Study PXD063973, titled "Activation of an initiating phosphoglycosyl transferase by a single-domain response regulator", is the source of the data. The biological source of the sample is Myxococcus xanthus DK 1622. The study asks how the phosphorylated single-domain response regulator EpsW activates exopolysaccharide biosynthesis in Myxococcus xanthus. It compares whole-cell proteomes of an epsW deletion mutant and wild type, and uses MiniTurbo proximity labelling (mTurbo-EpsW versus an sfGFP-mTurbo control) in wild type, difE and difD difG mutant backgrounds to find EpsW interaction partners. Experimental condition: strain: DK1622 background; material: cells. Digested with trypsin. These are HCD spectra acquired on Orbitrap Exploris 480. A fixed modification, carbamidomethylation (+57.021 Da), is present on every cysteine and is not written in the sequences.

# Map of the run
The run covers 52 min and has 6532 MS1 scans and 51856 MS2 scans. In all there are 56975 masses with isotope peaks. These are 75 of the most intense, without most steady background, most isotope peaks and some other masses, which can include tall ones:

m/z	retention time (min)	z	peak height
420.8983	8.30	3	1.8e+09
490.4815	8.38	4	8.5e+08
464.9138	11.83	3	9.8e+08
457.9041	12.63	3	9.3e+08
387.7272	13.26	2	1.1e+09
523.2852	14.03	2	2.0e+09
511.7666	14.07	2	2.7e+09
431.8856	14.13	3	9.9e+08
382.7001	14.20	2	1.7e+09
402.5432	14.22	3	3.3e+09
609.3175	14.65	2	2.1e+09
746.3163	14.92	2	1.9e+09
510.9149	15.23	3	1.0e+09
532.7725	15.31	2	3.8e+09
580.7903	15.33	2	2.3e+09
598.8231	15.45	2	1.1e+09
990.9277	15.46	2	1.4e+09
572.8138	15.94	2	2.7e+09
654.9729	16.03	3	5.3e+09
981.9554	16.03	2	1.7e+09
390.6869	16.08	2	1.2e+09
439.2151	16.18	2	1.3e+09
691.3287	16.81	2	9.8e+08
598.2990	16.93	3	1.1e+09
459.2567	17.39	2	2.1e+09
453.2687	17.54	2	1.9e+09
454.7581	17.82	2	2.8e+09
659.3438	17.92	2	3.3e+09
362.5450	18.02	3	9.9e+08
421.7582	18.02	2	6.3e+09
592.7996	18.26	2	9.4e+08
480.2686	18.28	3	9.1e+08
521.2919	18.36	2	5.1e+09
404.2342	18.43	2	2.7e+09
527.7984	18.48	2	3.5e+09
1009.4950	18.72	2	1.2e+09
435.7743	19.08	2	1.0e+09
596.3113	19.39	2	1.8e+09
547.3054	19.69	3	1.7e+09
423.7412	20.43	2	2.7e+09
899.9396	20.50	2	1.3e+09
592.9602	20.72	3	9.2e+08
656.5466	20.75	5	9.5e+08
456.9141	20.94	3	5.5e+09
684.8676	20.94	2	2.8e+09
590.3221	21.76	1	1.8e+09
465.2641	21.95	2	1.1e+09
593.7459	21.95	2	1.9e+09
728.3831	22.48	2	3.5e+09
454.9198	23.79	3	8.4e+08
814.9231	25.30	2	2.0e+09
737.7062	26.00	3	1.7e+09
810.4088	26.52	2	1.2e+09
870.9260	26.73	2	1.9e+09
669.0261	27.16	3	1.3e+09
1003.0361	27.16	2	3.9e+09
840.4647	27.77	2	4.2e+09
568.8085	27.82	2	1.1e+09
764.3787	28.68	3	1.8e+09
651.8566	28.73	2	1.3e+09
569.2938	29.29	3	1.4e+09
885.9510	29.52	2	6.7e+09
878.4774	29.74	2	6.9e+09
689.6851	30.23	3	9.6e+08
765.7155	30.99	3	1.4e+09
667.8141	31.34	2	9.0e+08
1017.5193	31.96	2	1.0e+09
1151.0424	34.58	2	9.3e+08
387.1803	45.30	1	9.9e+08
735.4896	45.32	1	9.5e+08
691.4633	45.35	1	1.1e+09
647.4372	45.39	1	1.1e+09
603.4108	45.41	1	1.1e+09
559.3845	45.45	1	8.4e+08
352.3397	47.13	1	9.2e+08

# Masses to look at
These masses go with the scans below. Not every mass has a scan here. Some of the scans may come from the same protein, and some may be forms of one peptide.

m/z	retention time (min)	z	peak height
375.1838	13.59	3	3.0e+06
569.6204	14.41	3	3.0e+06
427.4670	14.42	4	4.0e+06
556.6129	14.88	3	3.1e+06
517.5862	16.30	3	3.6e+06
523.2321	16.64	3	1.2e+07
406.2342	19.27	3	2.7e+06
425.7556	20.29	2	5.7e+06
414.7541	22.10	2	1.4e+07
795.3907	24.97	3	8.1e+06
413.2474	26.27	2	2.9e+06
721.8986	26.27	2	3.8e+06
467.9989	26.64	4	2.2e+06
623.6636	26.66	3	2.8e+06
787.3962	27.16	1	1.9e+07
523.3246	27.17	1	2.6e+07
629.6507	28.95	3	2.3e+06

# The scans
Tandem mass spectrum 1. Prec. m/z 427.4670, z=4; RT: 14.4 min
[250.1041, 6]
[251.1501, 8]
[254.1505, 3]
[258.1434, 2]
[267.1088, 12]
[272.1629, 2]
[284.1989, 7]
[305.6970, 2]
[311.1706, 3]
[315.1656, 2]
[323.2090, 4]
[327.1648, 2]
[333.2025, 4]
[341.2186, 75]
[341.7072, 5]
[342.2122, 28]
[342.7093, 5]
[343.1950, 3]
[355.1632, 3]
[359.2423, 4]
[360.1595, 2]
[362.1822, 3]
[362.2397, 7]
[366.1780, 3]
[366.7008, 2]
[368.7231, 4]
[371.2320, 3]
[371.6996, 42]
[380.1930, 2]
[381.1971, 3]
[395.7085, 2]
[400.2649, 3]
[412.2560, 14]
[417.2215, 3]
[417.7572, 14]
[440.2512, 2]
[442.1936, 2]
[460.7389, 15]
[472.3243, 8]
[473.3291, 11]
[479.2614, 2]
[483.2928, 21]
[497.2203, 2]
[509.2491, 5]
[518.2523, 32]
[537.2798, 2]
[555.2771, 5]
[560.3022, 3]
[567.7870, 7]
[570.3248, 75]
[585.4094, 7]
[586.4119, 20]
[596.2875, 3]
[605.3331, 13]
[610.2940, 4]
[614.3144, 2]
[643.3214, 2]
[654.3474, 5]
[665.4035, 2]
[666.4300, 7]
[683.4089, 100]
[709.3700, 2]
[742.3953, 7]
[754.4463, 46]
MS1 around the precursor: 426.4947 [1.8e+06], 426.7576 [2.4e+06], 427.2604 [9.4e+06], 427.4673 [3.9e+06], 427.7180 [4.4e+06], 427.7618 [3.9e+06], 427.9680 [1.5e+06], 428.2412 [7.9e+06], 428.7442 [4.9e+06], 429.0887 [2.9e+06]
Fragment annotation:
366.7008: y5++
417.2215: y6++
460.7389: y7++
518.2523: y8++
567.7870: y9++
258.1434: b2
614.3144: y4-NH3
509.2491: y8-H2O++
355.1632: b3-H2O
555.2771: b5-H2O
654.3474: b6-H2O
Suggested sequence: EKDISVDSTTWNRR
Estimated probability: 90%
Another precursor seems to contribute: VALSAAPPK (2+, m/z 427.26): b3 284.1989, y3 341.2186, b4 371.2320, y4 412.2560, y5 483.2928, y6 570.3248, y7 683.4089, y8 754.4463

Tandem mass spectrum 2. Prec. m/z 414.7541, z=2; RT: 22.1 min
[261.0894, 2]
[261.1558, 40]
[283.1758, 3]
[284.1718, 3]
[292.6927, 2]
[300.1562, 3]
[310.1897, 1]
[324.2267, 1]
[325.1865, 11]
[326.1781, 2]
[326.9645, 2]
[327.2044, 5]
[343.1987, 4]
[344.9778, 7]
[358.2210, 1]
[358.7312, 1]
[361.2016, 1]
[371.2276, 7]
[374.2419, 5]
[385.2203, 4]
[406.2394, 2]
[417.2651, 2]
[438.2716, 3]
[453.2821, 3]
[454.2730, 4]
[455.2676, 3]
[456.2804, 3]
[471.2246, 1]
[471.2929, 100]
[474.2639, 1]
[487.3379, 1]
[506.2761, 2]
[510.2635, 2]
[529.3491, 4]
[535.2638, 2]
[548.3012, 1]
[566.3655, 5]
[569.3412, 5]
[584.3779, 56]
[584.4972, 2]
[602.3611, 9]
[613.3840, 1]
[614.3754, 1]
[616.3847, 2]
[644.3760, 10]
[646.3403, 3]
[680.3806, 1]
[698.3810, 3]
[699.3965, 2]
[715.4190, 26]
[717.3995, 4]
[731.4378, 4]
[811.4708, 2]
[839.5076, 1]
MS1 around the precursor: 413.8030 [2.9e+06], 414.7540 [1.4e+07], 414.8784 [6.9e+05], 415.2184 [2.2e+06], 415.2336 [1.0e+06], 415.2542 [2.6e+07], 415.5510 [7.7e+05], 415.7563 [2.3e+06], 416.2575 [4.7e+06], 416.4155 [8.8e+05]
Fragment annotation:
261.1558: y2
374.2419: y3
471.2929: y4
584.3779: y5
292.6927: y5++
715.4190: y6
358.2210: b3
455.2676: b4
453.2821: y4-H2O
454.2730: y4-NH3
406.2394: precursor-NH3++
324.2267: IPI internal
325.1865: PIN internal
438.2716: IPIN internal
Suggested sequence: IMIPINK
Estimated probability: 99%

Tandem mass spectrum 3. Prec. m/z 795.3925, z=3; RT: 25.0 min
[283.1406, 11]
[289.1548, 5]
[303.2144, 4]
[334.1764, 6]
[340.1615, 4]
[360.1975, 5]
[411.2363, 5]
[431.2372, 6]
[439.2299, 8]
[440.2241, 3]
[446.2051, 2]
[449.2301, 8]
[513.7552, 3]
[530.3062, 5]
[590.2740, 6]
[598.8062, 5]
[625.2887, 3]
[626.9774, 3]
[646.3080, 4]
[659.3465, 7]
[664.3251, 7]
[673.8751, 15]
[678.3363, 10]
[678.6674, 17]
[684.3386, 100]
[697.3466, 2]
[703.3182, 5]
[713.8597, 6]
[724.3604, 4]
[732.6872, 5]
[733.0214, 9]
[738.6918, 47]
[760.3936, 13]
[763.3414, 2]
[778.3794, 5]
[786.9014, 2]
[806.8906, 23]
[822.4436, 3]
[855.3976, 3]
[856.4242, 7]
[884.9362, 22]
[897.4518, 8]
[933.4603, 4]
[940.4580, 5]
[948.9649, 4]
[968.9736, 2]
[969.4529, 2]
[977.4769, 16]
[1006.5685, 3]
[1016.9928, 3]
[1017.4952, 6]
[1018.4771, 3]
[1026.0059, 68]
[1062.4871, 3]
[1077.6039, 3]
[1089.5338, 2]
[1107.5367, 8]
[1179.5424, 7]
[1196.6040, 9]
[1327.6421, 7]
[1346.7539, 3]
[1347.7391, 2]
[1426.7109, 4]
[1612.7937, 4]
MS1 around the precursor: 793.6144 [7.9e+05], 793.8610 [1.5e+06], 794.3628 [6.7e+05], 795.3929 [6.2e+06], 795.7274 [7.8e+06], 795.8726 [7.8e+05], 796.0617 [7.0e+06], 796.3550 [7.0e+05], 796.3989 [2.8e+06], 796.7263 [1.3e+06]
Fragment annotation:
360.1975: y3
530.3062: y5
659.3465: y6
760.3936: y7
897.4518: y8
449.2301: y8++
513.7552: y9++
1196.6040: y11
598.8062: y11++
1327.6421: y12
664.3251: y12++
1426.7109: y13
713.8597: y13++
778.3794: y14++
806.8906: y15++
856.4242: y16++
884.9362: y17++
948.9649: y18++
1026.0059: y20++
684.3386: y20+++
1107.5367: y21++
738.6918: y21+++
334.1764: b3
977.4769: b19++
440.2241: y8-H2O++
1016.9928: y20-H2O++
1017.4952: y20-NH3++
940.4580: b10-H2O
283.1406: PGQ internal
340.1615: PGQG internal
439.2299: PGQGV internal
446.2051: YPGQ internal
Suggested sequence: AVYPGQGVGEVMGIEHTEVAGQR
Estimated probability: 99%

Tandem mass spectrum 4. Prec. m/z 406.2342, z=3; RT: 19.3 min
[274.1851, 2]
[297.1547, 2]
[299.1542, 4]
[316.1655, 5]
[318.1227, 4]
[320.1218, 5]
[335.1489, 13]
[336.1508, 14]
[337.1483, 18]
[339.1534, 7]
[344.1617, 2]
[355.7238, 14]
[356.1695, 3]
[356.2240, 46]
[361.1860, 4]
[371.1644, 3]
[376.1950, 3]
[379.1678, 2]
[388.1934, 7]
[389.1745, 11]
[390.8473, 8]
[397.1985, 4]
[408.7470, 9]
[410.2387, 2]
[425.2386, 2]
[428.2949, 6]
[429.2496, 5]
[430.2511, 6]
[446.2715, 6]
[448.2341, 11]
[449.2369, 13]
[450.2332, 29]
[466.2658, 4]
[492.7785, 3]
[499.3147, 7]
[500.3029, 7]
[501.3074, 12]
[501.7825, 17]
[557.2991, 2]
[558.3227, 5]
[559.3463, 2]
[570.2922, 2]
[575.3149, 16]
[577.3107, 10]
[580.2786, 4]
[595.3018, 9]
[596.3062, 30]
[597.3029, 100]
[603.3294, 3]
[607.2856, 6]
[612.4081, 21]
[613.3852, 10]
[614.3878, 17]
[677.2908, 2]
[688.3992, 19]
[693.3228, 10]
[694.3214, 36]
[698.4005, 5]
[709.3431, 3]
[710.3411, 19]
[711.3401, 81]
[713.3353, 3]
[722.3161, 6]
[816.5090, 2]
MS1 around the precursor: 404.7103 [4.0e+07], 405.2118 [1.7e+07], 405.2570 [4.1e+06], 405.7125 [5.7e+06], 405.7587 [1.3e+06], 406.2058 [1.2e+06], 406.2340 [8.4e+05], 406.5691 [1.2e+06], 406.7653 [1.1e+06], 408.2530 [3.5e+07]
Fragment annotation:
446.2715: y4
575.3149: y5
688.3992: y6
408.7470: y7++
466.2658: y8++
501.7825: y9++
558.3227: y10++
429.2496: y4-NH3
557.2991: y5-H2O
492.7785: y9-H2O++
Suggested sequence: TLADKLETVAR
Estimated probability: 90%

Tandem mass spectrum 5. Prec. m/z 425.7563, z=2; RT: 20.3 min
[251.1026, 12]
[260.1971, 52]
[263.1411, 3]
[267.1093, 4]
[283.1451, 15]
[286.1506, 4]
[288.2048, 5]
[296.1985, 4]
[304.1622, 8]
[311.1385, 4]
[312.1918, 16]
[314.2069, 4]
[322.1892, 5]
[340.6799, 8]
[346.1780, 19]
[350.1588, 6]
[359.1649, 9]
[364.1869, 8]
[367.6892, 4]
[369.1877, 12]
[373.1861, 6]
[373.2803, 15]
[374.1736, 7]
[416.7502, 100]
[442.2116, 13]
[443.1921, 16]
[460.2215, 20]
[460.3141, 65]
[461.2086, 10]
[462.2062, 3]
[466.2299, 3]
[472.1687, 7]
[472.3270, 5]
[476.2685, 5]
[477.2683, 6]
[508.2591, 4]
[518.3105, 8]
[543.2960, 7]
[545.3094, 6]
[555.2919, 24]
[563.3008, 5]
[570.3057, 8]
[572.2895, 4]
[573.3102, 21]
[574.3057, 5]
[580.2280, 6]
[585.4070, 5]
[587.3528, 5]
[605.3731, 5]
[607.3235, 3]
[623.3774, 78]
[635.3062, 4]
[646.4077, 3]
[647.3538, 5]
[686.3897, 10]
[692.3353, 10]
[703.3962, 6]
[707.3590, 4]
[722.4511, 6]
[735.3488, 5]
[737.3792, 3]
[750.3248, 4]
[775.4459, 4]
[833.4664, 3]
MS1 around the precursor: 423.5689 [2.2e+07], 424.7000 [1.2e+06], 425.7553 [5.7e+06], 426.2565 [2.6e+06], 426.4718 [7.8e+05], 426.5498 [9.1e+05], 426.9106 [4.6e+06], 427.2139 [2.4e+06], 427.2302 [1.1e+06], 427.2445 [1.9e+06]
Fragment annotation:
260.1971: y2
373.2803: y3
460.3141: y4
623.3774: y5
312.1918: y5++
722.4511: y6
373.1861: b3-H2O
374.1736: b3-NH3
460.2215: b4-H2O
461.2086: b4-NH3
686.3897: b6-H2O
416.7502: precursor-H2O++
251.1026: YS internal
263.1411: VY internal
296.1985: SIL-H2O internal
314.2069: SIL internal
346.1780: YSI-H2O internal
364.1869: YSI internal
477.2683: YSIL internal
Suggested sequence: QVYSILK
Estimated probability: 99%

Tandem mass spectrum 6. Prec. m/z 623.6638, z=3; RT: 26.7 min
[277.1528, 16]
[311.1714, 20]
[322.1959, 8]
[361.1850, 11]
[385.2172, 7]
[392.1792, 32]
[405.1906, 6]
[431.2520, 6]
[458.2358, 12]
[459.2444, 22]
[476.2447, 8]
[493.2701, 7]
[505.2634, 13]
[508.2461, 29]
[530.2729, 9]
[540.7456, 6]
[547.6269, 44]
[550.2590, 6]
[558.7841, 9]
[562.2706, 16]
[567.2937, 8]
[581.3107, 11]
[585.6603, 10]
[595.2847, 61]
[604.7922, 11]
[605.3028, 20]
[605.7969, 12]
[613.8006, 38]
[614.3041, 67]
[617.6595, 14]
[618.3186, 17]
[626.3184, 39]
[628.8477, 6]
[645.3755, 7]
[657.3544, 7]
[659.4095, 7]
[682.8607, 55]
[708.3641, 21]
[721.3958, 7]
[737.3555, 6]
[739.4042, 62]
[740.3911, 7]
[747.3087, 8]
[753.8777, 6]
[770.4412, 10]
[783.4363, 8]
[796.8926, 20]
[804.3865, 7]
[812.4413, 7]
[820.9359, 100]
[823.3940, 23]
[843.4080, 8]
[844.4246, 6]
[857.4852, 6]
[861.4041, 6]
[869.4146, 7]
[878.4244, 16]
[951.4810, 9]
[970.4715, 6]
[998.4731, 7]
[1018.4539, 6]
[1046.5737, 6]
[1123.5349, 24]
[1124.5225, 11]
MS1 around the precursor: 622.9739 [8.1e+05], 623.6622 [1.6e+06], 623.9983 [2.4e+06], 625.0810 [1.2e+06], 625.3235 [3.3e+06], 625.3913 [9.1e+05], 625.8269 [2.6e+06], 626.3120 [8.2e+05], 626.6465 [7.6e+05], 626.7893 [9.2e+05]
Fragment annotation:
361.1850: y3
508.2461: y4
595.2847: y5
708.3641: y6
823.3940: y7
951.4810: y8
476.2447: y8++
1123.5349: y10
562.2706: y10++
626.3184: y11++
682.8607: y12++
739.4042: y13++
493.2701: y13+++
820.9359: y14++
547.6269: y14+++
392.1792: b3
505.2634: b4
1046.5737: b9
581.3107: b10++
628.8477: b11-H2O++
617.6595: precursor-H2O+++
277.1528: LY internal
Suggested sequence: DLYLLKGDKDLSFGER
Estimated probability: 99%

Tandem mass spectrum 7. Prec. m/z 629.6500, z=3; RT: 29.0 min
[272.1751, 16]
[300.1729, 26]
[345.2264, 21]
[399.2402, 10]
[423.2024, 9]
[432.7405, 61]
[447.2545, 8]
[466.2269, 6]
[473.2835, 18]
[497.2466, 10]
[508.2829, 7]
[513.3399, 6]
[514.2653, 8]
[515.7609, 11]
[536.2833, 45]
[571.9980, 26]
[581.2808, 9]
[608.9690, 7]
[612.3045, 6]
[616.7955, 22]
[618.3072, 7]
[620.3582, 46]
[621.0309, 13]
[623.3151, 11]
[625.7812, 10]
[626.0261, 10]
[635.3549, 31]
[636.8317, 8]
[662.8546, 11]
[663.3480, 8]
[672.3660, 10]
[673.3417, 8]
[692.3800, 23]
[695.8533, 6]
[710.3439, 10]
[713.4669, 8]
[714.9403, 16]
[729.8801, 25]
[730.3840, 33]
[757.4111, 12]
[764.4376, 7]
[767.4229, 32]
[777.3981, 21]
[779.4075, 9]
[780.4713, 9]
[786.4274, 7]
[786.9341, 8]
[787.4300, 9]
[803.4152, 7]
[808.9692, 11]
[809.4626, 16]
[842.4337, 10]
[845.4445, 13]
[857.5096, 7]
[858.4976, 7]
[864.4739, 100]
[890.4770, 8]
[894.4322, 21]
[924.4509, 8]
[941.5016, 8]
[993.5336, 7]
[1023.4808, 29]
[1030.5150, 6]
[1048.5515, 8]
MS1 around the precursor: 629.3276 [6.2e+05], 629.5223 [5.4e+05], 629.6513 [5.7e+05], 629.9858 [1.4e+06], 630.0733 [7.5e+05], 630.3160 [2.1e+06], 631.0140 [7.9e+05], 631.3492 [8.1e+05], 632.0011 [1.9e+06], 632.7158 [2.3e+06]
Fragment annotation:
345.2264: y3
473.2835: y4
620.3582: y5
767.4229: y6
864.4739: y7
432.7405: y7++
993.5336: y8
423.2024: b4
536.2833: b5
635.3549: b6
692.3800: b7
779.4075: b8
894.4322: b9
1023.4808: b10
Suggested sequence: VHDALVGSDEPFFQGLR
Estimated probability: 99%

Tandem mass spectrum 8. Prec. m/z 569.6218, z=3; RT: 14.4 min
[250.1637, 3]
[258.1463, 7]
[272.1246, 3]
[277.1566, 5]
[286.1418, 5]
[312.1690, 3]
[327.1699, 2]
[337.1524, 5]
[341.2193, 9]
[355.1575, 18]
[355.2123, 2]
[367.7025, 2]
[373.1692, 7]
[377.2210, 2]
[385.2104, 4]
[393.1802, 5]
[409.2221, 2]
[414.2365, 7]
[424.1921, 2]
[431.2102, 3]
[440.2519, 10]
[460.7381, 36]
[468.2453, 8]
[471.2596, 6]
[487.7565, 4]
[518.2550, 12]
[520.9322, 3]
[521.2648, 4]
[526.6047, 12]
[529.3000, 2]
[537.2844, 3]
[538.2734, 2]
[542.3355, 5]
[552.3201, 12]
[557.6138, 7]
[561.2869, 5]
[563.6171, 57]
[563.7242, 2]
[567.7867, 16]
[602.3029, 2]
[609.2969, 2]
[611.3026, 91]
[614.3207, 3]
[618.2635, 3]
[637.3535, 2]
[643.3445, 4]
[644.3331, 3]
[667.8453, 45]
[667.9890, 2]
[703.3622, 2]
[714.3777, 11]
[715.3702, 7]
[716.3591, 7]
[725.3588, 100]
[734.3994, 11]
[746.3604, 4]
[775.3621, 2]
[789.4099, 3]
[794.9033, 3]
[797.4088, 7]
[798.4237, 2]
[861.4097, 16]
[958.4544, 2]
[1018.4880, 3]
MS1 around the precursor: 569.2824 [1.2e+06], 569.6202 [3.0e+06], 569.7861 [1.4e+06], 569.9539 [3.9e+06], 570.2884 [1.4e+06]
The same neutral mass as scan 1, in a different charge state and at about the same time. The peaks in common include that scan's b2, y7++, y8++ and y9++.
Fragment annotation:
460.7381: y7++
518.2550: y8++
567.7867: y9++
611.3026: y10++
667.8453: y11++
725.3588: y12++
789.4099: y13++
526.6047: y13+++
258.1463: b2
373.1692: b3
614.3207: y4-NH3
714.3777: y5-H2O
715.3702: y5-NH3
602.3029: y10-H2O++
716.3591: y12-H2O++
355.1575: b3-H2O
468.2453: b4-H2O
563.6171: precursor-H2O+++
Suggested sequence: EKDISVDSTTWNRR
Estimated probability: 99%

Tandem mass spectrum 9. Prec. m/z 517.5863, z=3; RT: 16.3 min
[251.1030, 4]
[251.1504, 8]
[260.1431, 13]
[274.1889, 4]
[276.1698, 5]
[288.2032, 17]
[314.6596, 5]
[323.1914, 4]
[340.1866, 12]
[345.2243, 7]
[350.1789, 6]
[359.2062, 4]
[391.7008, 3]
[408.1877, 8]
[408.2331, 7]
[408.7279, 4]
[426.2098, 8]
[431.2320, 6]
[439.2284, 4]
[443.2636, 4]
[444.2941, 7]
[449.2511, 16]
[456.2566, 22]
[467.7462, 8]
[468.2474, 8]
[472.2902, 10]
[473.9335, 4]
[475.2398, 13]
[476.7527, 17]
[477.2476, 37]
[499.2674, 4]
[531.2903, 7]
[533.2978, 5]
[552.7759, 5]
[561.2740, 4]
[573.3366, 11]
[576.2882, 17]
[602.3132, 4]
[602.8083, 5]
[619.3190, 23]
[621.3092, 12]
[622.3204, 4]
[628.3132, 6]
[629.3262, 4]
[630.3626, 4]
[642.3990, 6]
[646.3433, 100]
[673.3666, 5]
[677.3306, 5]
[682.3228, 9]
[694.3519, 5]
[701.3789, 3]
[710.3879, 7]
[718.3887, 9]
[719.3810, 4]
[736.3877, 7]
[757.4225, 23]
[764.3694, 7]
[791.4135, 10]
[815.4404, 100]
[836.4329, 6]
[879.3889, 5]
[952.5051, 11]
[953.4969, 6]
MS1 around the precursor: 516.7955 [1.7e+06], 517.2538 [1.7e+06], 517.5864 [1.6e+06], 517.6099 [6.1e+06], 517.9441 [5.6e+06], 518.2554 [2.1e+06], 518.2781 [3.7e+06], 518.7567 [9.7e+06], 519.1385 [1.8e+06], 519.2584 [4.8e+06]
Fragment annotation:
475.2398: y3
576.2882: y4
677.3306: y5
764.3694: y6
879.3889: y7
468.2474: b4-H2O
Suggested sequence: EKDISVDSTTWNR
Estimated probability: 90%
Another precursor seems to contribute: MKPEIHPVYPPSR (3+, m/z 517.61): b2 260.1431, y4 456.2566, y5 619.3190, y6 718.3887, y7 815.4404

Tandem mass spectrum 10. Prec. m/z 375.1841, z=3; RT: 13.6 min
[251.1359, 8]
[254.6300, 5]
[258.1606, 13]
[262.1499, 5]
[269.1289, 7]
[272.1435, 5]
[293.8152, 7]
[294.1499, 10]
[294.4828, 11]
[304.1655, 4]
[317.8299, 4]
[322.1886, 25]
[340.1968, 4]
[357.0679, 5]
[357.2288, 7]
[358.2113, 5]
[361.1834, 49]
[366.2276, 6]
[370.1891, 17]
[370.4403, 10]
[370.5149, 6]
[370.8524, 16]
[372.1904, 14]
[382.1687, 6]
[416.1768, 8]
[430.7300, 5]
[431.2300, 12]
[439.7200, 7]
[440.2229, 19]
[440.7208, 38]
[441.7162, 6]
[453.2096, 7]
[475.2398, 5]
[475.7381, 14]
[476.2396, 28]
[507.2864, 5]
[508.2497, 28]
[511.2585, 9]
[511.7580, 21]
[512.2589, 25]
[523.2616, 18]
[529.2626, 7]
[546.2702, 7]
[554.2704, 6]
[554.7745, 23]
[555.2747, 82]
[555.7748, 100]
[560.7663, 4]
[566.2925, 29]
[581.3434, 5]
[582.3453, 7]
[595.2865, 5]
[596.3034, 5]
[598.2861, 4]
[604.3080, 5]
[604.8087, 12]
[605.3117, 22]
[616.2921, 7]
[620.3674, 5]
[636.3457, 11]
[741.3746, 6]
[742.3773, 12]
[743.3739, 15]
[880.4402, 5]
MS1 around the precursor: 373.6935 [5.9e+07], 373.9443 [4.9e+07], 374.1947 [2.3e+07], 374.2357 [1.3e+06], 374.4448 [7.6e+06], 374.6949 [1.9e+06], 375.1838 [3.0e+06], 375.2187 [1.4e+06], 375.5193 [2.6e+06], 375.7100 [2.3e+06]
Against scan 6, this peptide measures about 745.44 Da lighter. The peaks in common include scan 6's y3, y4, y5 and y8++.
Fragment annotation:
304.1655: y2
361.1834: y3
508.2497: y4
254.6300: y4++
595.2865: y5
476.2396: y8++
416.1768: b4
529.2626: b5
616.2921: b6
511.2585: b5-H2O
598.2861: b6-H2O
Suggested sequence: GDKDLSFGER
Estimated probability: 99%

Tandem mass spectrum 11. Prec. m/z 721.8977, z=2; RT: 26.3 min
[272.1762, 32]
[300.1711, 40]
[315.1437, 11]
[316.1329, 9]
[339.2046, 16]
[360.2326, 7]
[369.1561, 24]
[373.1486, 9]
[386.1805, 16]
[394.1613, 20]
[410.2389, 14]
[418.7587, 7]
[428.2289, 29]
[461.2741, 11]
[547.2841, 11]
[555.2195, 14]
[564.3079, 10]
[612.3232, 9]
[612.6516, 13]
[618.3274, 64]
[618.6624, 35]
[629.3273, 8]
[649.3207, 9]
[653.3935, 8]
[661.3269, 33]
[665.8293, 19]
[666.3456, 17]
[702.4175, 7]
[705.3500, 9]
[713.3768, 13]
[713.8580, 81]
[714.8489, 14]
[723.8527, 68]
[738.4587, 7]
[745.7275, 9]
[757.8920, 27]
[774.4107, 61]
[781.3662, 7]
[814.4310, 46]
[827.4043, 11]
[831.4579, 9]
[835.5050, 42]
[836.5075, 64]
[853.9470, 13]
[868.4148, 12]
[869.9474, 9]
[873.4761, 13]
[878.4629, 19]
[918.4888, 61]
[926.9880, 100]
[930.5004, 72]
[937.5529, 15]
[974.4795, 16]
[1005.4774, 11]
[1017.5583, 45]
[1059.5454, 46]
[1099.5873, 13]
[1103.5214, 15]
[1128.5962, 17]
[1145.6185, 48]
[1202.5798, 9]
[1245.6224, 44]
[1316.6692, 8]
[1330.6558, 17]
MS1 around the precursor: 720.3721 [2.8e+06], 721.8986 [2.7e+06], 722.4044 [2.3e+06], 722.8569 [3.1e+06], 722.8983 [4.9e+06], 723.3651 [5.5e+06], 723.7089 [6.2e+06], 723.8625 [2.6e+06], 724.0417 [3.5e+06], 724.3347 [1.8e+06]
Fragment annotation:
738.4587: y8
835.5050: y9
394.1613: b3
705.3500: b6
713.3768: precursor-NH3++
Suggested sequence: TEYLTPPGPLGVAK
Estimated probability: 50%
Another precursor seems to contribute: QAWEGVLNSAVDR (2+, m/z 722.86): b3 386.1805, y5 547.2841, y6 661.3269, y7 774.4107, y8 873.4761, y9 930.5004, y10 1059.5454, y11 1245.6224

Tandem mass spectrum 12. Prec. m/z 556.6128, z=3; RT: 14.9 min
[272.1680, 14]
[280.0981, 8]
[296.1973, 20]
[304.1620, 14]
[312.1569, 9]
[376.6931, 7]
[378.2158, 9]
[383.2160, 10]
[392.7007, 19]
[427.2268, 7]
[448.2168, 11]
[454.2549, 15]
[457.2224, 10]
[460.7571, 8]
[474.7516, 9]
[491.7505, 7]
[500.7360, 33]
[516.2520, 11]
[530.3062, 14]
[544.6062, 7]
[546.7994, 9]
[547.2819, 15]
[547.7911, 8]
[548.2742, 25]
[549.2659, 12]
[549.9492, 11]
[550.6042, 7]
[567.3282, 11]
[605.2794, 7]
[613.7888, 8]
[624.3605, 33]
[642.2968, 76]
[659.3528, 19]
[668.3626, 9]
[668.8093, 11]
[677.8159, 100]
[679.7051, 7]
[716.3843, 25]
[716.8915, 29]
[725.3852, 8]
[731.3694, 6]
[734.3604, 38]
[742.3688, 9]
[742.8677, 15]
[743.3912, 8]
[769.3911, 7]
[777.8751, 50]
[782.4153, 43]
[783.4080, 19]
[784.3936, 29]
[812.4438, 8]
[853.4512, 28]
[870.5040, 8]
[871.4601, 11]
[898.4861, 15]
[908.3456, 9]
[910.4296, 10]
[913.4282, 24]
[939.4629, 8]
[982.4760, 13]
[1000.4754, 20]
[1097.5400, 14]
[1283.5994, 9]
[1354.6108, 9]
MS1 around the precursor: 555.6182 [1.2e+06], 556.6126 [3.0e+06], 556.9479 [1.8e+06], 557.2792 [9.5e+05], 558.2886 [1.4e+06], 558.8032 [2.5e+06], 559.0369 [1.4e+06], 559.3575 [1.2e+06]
Fragment annotation:
567.3282: y4
668.3626: y5
725.3852: y6
782.4153: y7
853.4512: y8
427.2268: y8++
982.4760: y9
491.7505: y9++
1097.5400: y10
549.2659: y10++
613.7888: y11++
1283.5994: y12
642.2968: y12++
1354.6108: y13
677.8159: y13++
734.3604: y14++
777.8751: y15++
1000.4754: b11
605.2794: y11-NH3++
668.8093: y13-H2O++
296.1973: b3-H2O
550.6042: precursor-H2O+++
Suggested sequence: LSIAGEDEAGGTTYRK
Estimated probability: 99%

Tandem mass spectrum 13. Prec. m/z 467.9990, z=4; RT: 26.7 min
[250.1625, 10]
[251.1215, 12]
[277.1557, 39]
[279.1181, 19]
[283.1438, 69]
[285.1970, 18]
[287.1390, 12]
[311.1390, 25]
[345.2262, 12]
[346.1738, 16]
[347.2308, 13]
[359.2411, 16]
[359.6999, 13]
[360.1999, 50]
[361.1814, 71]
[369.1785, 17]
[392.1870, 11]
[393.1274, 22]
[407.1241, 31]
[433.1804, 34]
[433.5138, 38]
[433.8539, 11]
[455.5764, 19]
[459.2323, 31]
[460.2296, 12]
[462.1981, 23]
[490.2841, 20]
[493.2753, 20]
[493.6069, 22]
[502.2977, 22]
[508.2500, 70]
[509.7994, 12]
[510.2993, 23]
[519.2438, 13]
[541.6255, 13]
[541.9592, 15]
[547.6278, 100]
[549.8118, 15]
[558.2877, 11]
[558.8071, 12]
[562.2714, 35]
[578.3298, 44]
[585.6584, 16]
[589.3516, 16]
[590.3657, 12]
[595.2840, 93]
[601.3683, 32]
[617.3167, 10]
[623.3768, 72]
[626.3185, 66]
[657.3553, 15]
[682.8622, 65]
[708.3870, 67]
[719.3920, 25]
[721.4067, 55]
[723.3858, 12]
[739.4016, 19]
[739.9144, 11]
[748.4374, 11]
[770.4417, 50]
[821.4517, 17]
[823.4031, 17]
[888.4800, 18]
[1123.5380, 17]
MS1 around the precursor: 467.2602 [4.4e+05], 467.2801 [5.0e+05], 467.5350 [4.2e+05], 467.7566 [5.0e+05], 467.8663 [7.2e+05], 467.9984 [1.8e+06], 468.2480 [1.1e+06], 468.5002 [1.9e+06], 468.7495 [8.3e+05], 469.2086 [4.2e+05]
Same neutral mass as scan 6, at another charge and at about the same time. Shared peaks include that scan's y7, y10, y10++, y11++, y12++, y13++, y13+++ and y14+++.
Fragment annotation:
361.1814: y3
508.2500: y4
595.2840: y5
823.4031: y7
1123.5380: y10
562.2714: y10++
626.3185: y11++
682.8622: y12++
455.5764: y12+++
739.4016: y13++
493.2753: y13+++
547.6278: y14+++
392.1870: b3
287.1390: y2-NH3
346.1738: y6-NH3++
617.3167: y11-H2O++
493.6069: y13+++ isotope
Suggested sequence: DLYLLKGDKDLSFGER
Estimated probability: 99%

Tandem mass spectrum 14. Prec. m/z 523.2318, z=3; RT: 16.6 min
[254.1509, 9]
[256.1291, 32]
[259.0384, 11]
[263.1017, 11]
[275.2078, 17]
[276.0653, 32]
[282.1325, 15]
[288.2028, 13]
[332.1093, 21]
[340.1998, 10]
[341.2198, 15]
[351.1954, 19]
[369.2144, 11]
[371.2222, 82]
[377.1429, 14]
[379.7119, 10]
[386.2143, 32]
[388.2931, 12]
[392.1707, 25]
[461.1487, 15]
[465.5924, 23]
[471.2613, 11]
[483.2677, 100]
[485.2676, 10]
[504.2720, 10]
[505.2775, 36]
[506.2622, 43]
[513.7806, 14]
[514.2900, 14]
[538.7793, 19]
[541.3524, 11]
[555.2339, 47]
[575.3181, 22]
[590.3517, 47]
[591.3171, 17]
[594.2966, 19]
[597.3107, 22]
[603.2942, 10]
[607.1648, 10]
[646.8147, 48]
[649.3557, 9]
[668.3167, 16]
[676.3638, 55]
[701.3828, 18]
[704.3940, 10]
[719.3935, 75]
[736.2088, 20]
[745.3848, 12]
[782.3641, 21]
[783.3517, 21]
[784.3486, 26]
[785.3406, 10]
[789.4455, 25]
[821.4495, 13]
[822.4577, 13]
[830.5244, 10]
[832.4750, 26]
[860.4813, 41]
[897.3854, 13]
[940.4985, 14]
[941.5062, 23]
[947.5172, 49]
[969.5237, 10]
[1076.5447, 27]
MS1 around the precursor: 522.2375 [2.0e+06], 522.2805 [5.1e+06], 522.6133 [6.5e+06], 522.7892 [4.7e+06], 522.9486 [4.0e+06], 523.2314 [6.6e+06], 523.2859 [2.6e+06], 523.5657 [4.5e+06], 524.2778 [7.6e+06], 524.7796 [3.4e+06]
Fragment annotation:
275.2078: y2
388.2931: y3
590.3517: y5
719.3935: y6
832.4750: y7
1076.5447: y9
538.7793: y9++
603.2942: y10++
646.8147: y11++
276.0653: b2
607.1648: b5
736.2088: b6
701.3828: y6-H2O
351.1954: y6-H2O++
594.2966: y10-H2O++
784.3486: precursor++
332.1093: SED internal
461.1487: SEDE internal
Suggested sequence: DCSEDEIESDLKK
Estimated probability: 99%
Another precursor seems to contribute: GGGPVEKPVFNPPNR (3+, m/z 522.28): y3 386.2143, y4 483.2677, y5 597.3107, b9 821.4495, y8 940.4985

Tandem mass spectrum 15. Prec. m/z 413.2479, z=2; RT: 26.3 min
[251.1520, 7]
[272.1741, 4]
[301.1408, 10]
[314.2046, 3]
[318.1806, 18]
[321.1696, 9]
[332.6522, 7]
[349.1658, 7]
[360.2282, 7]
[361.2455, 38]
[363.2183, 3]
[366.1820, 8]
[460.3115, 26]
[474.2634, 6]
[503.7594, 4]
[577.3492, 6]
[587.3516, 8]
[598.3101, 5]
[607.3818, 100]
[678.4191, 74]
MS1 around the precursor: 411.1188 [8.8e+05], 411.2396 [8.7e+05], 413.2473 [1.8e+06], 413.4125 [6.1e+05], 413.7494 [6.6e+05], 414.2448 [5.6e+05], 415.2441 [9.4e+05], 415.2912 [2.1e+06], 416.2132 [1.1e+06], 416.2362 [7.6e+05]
Fragment annotation:
361.2455: y3
460.3115: y4
607.3818: y5
678.4191: y6
366.1820: b3
318.1806: AFV internal
360.2282: FVI internal
Suggested sequence: FAFVITK
Estimated probability: 99%

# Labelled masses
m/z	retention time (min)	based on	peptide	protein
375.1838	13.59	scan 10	GDKDLSFGER	Transcriptional regulator, CarD family (Q1D927)
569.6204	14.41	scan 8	EKDISVDSTTWNRR	Transcriptional regulator, CarD family (Q1D927)
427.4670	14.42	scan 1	EKDISVDSTTWNRR	Transcriptional regulator, CarD family (Q1D927)
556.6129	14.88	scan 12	LSIAGEDEAGGTTYRK	Glycosyl transferase, group 1 family protein (Q1CVM3)
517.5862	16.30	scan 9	EKDISVDSTTWNR	Transcriptional regulator, CarD family (Q1D927)
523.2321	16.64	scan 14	DCSEDEIESDLKK	Transcriptional regulator, CarD family (Q1D927)
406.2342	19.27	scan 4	TLADKLETVAR	Glycosyl transferase, group 1 family protein (Q1CVM3)
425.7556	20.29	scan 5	QVYSILK	Transcriptional regulator, CarD family (Q1D927)
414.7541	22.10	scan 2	IMIPINK	Transcriptional regulator, CarD family (Q1D927)
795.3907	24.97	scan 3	AVYPGQGVGEVMGIEHTEVAGQR	Transcriptional regulator, CarD family (Q1D927)
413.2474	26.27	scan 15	FAFVITK	Glycosyl transferase, group 1 family protein (Q1CVM3)
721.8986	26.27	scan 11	TEYLTPPGPLGVAK (uncertain)	Glycosyl transferase, group 1 family protein (Q1CVM3), if the peptide is right
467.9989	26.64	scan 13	DLYLLKGDKDLSFGER	Transcriptional regulator, CarD family (Q1D927)
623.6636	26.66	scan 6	DLYLLKGDKDLSFGER	Transcriptional regulator, CarD family (Q1D927)
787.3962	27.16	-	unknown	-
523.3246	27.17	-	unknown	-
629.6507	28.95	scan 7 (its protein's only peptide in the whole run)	VHDALVGSDEPFFQGLR	Adenylate and guanylate cyclase catalytic domain protein (Q1DCU3) (rests on one peptide)

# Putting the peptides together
- Scans 1, 2, 3, 5, 6, 8, 9, 10, 13 and 14: 8 peptides of Transcriptional regulator, CarD family (MXAN_2627, Q1D927). These scans cover residues 11-33, 48-54, 71-91, 113-128 and 147-159 of its 164 residues.
- Scans 4, 12 and 15: 3 peptides of Glycosyl transferase, group 1 family protein (MXAN_7445, Q1CVM3). These scans cover residues 178-184, 262-277 and 364-374 of its 412 residues. Scan 11 may belong here too.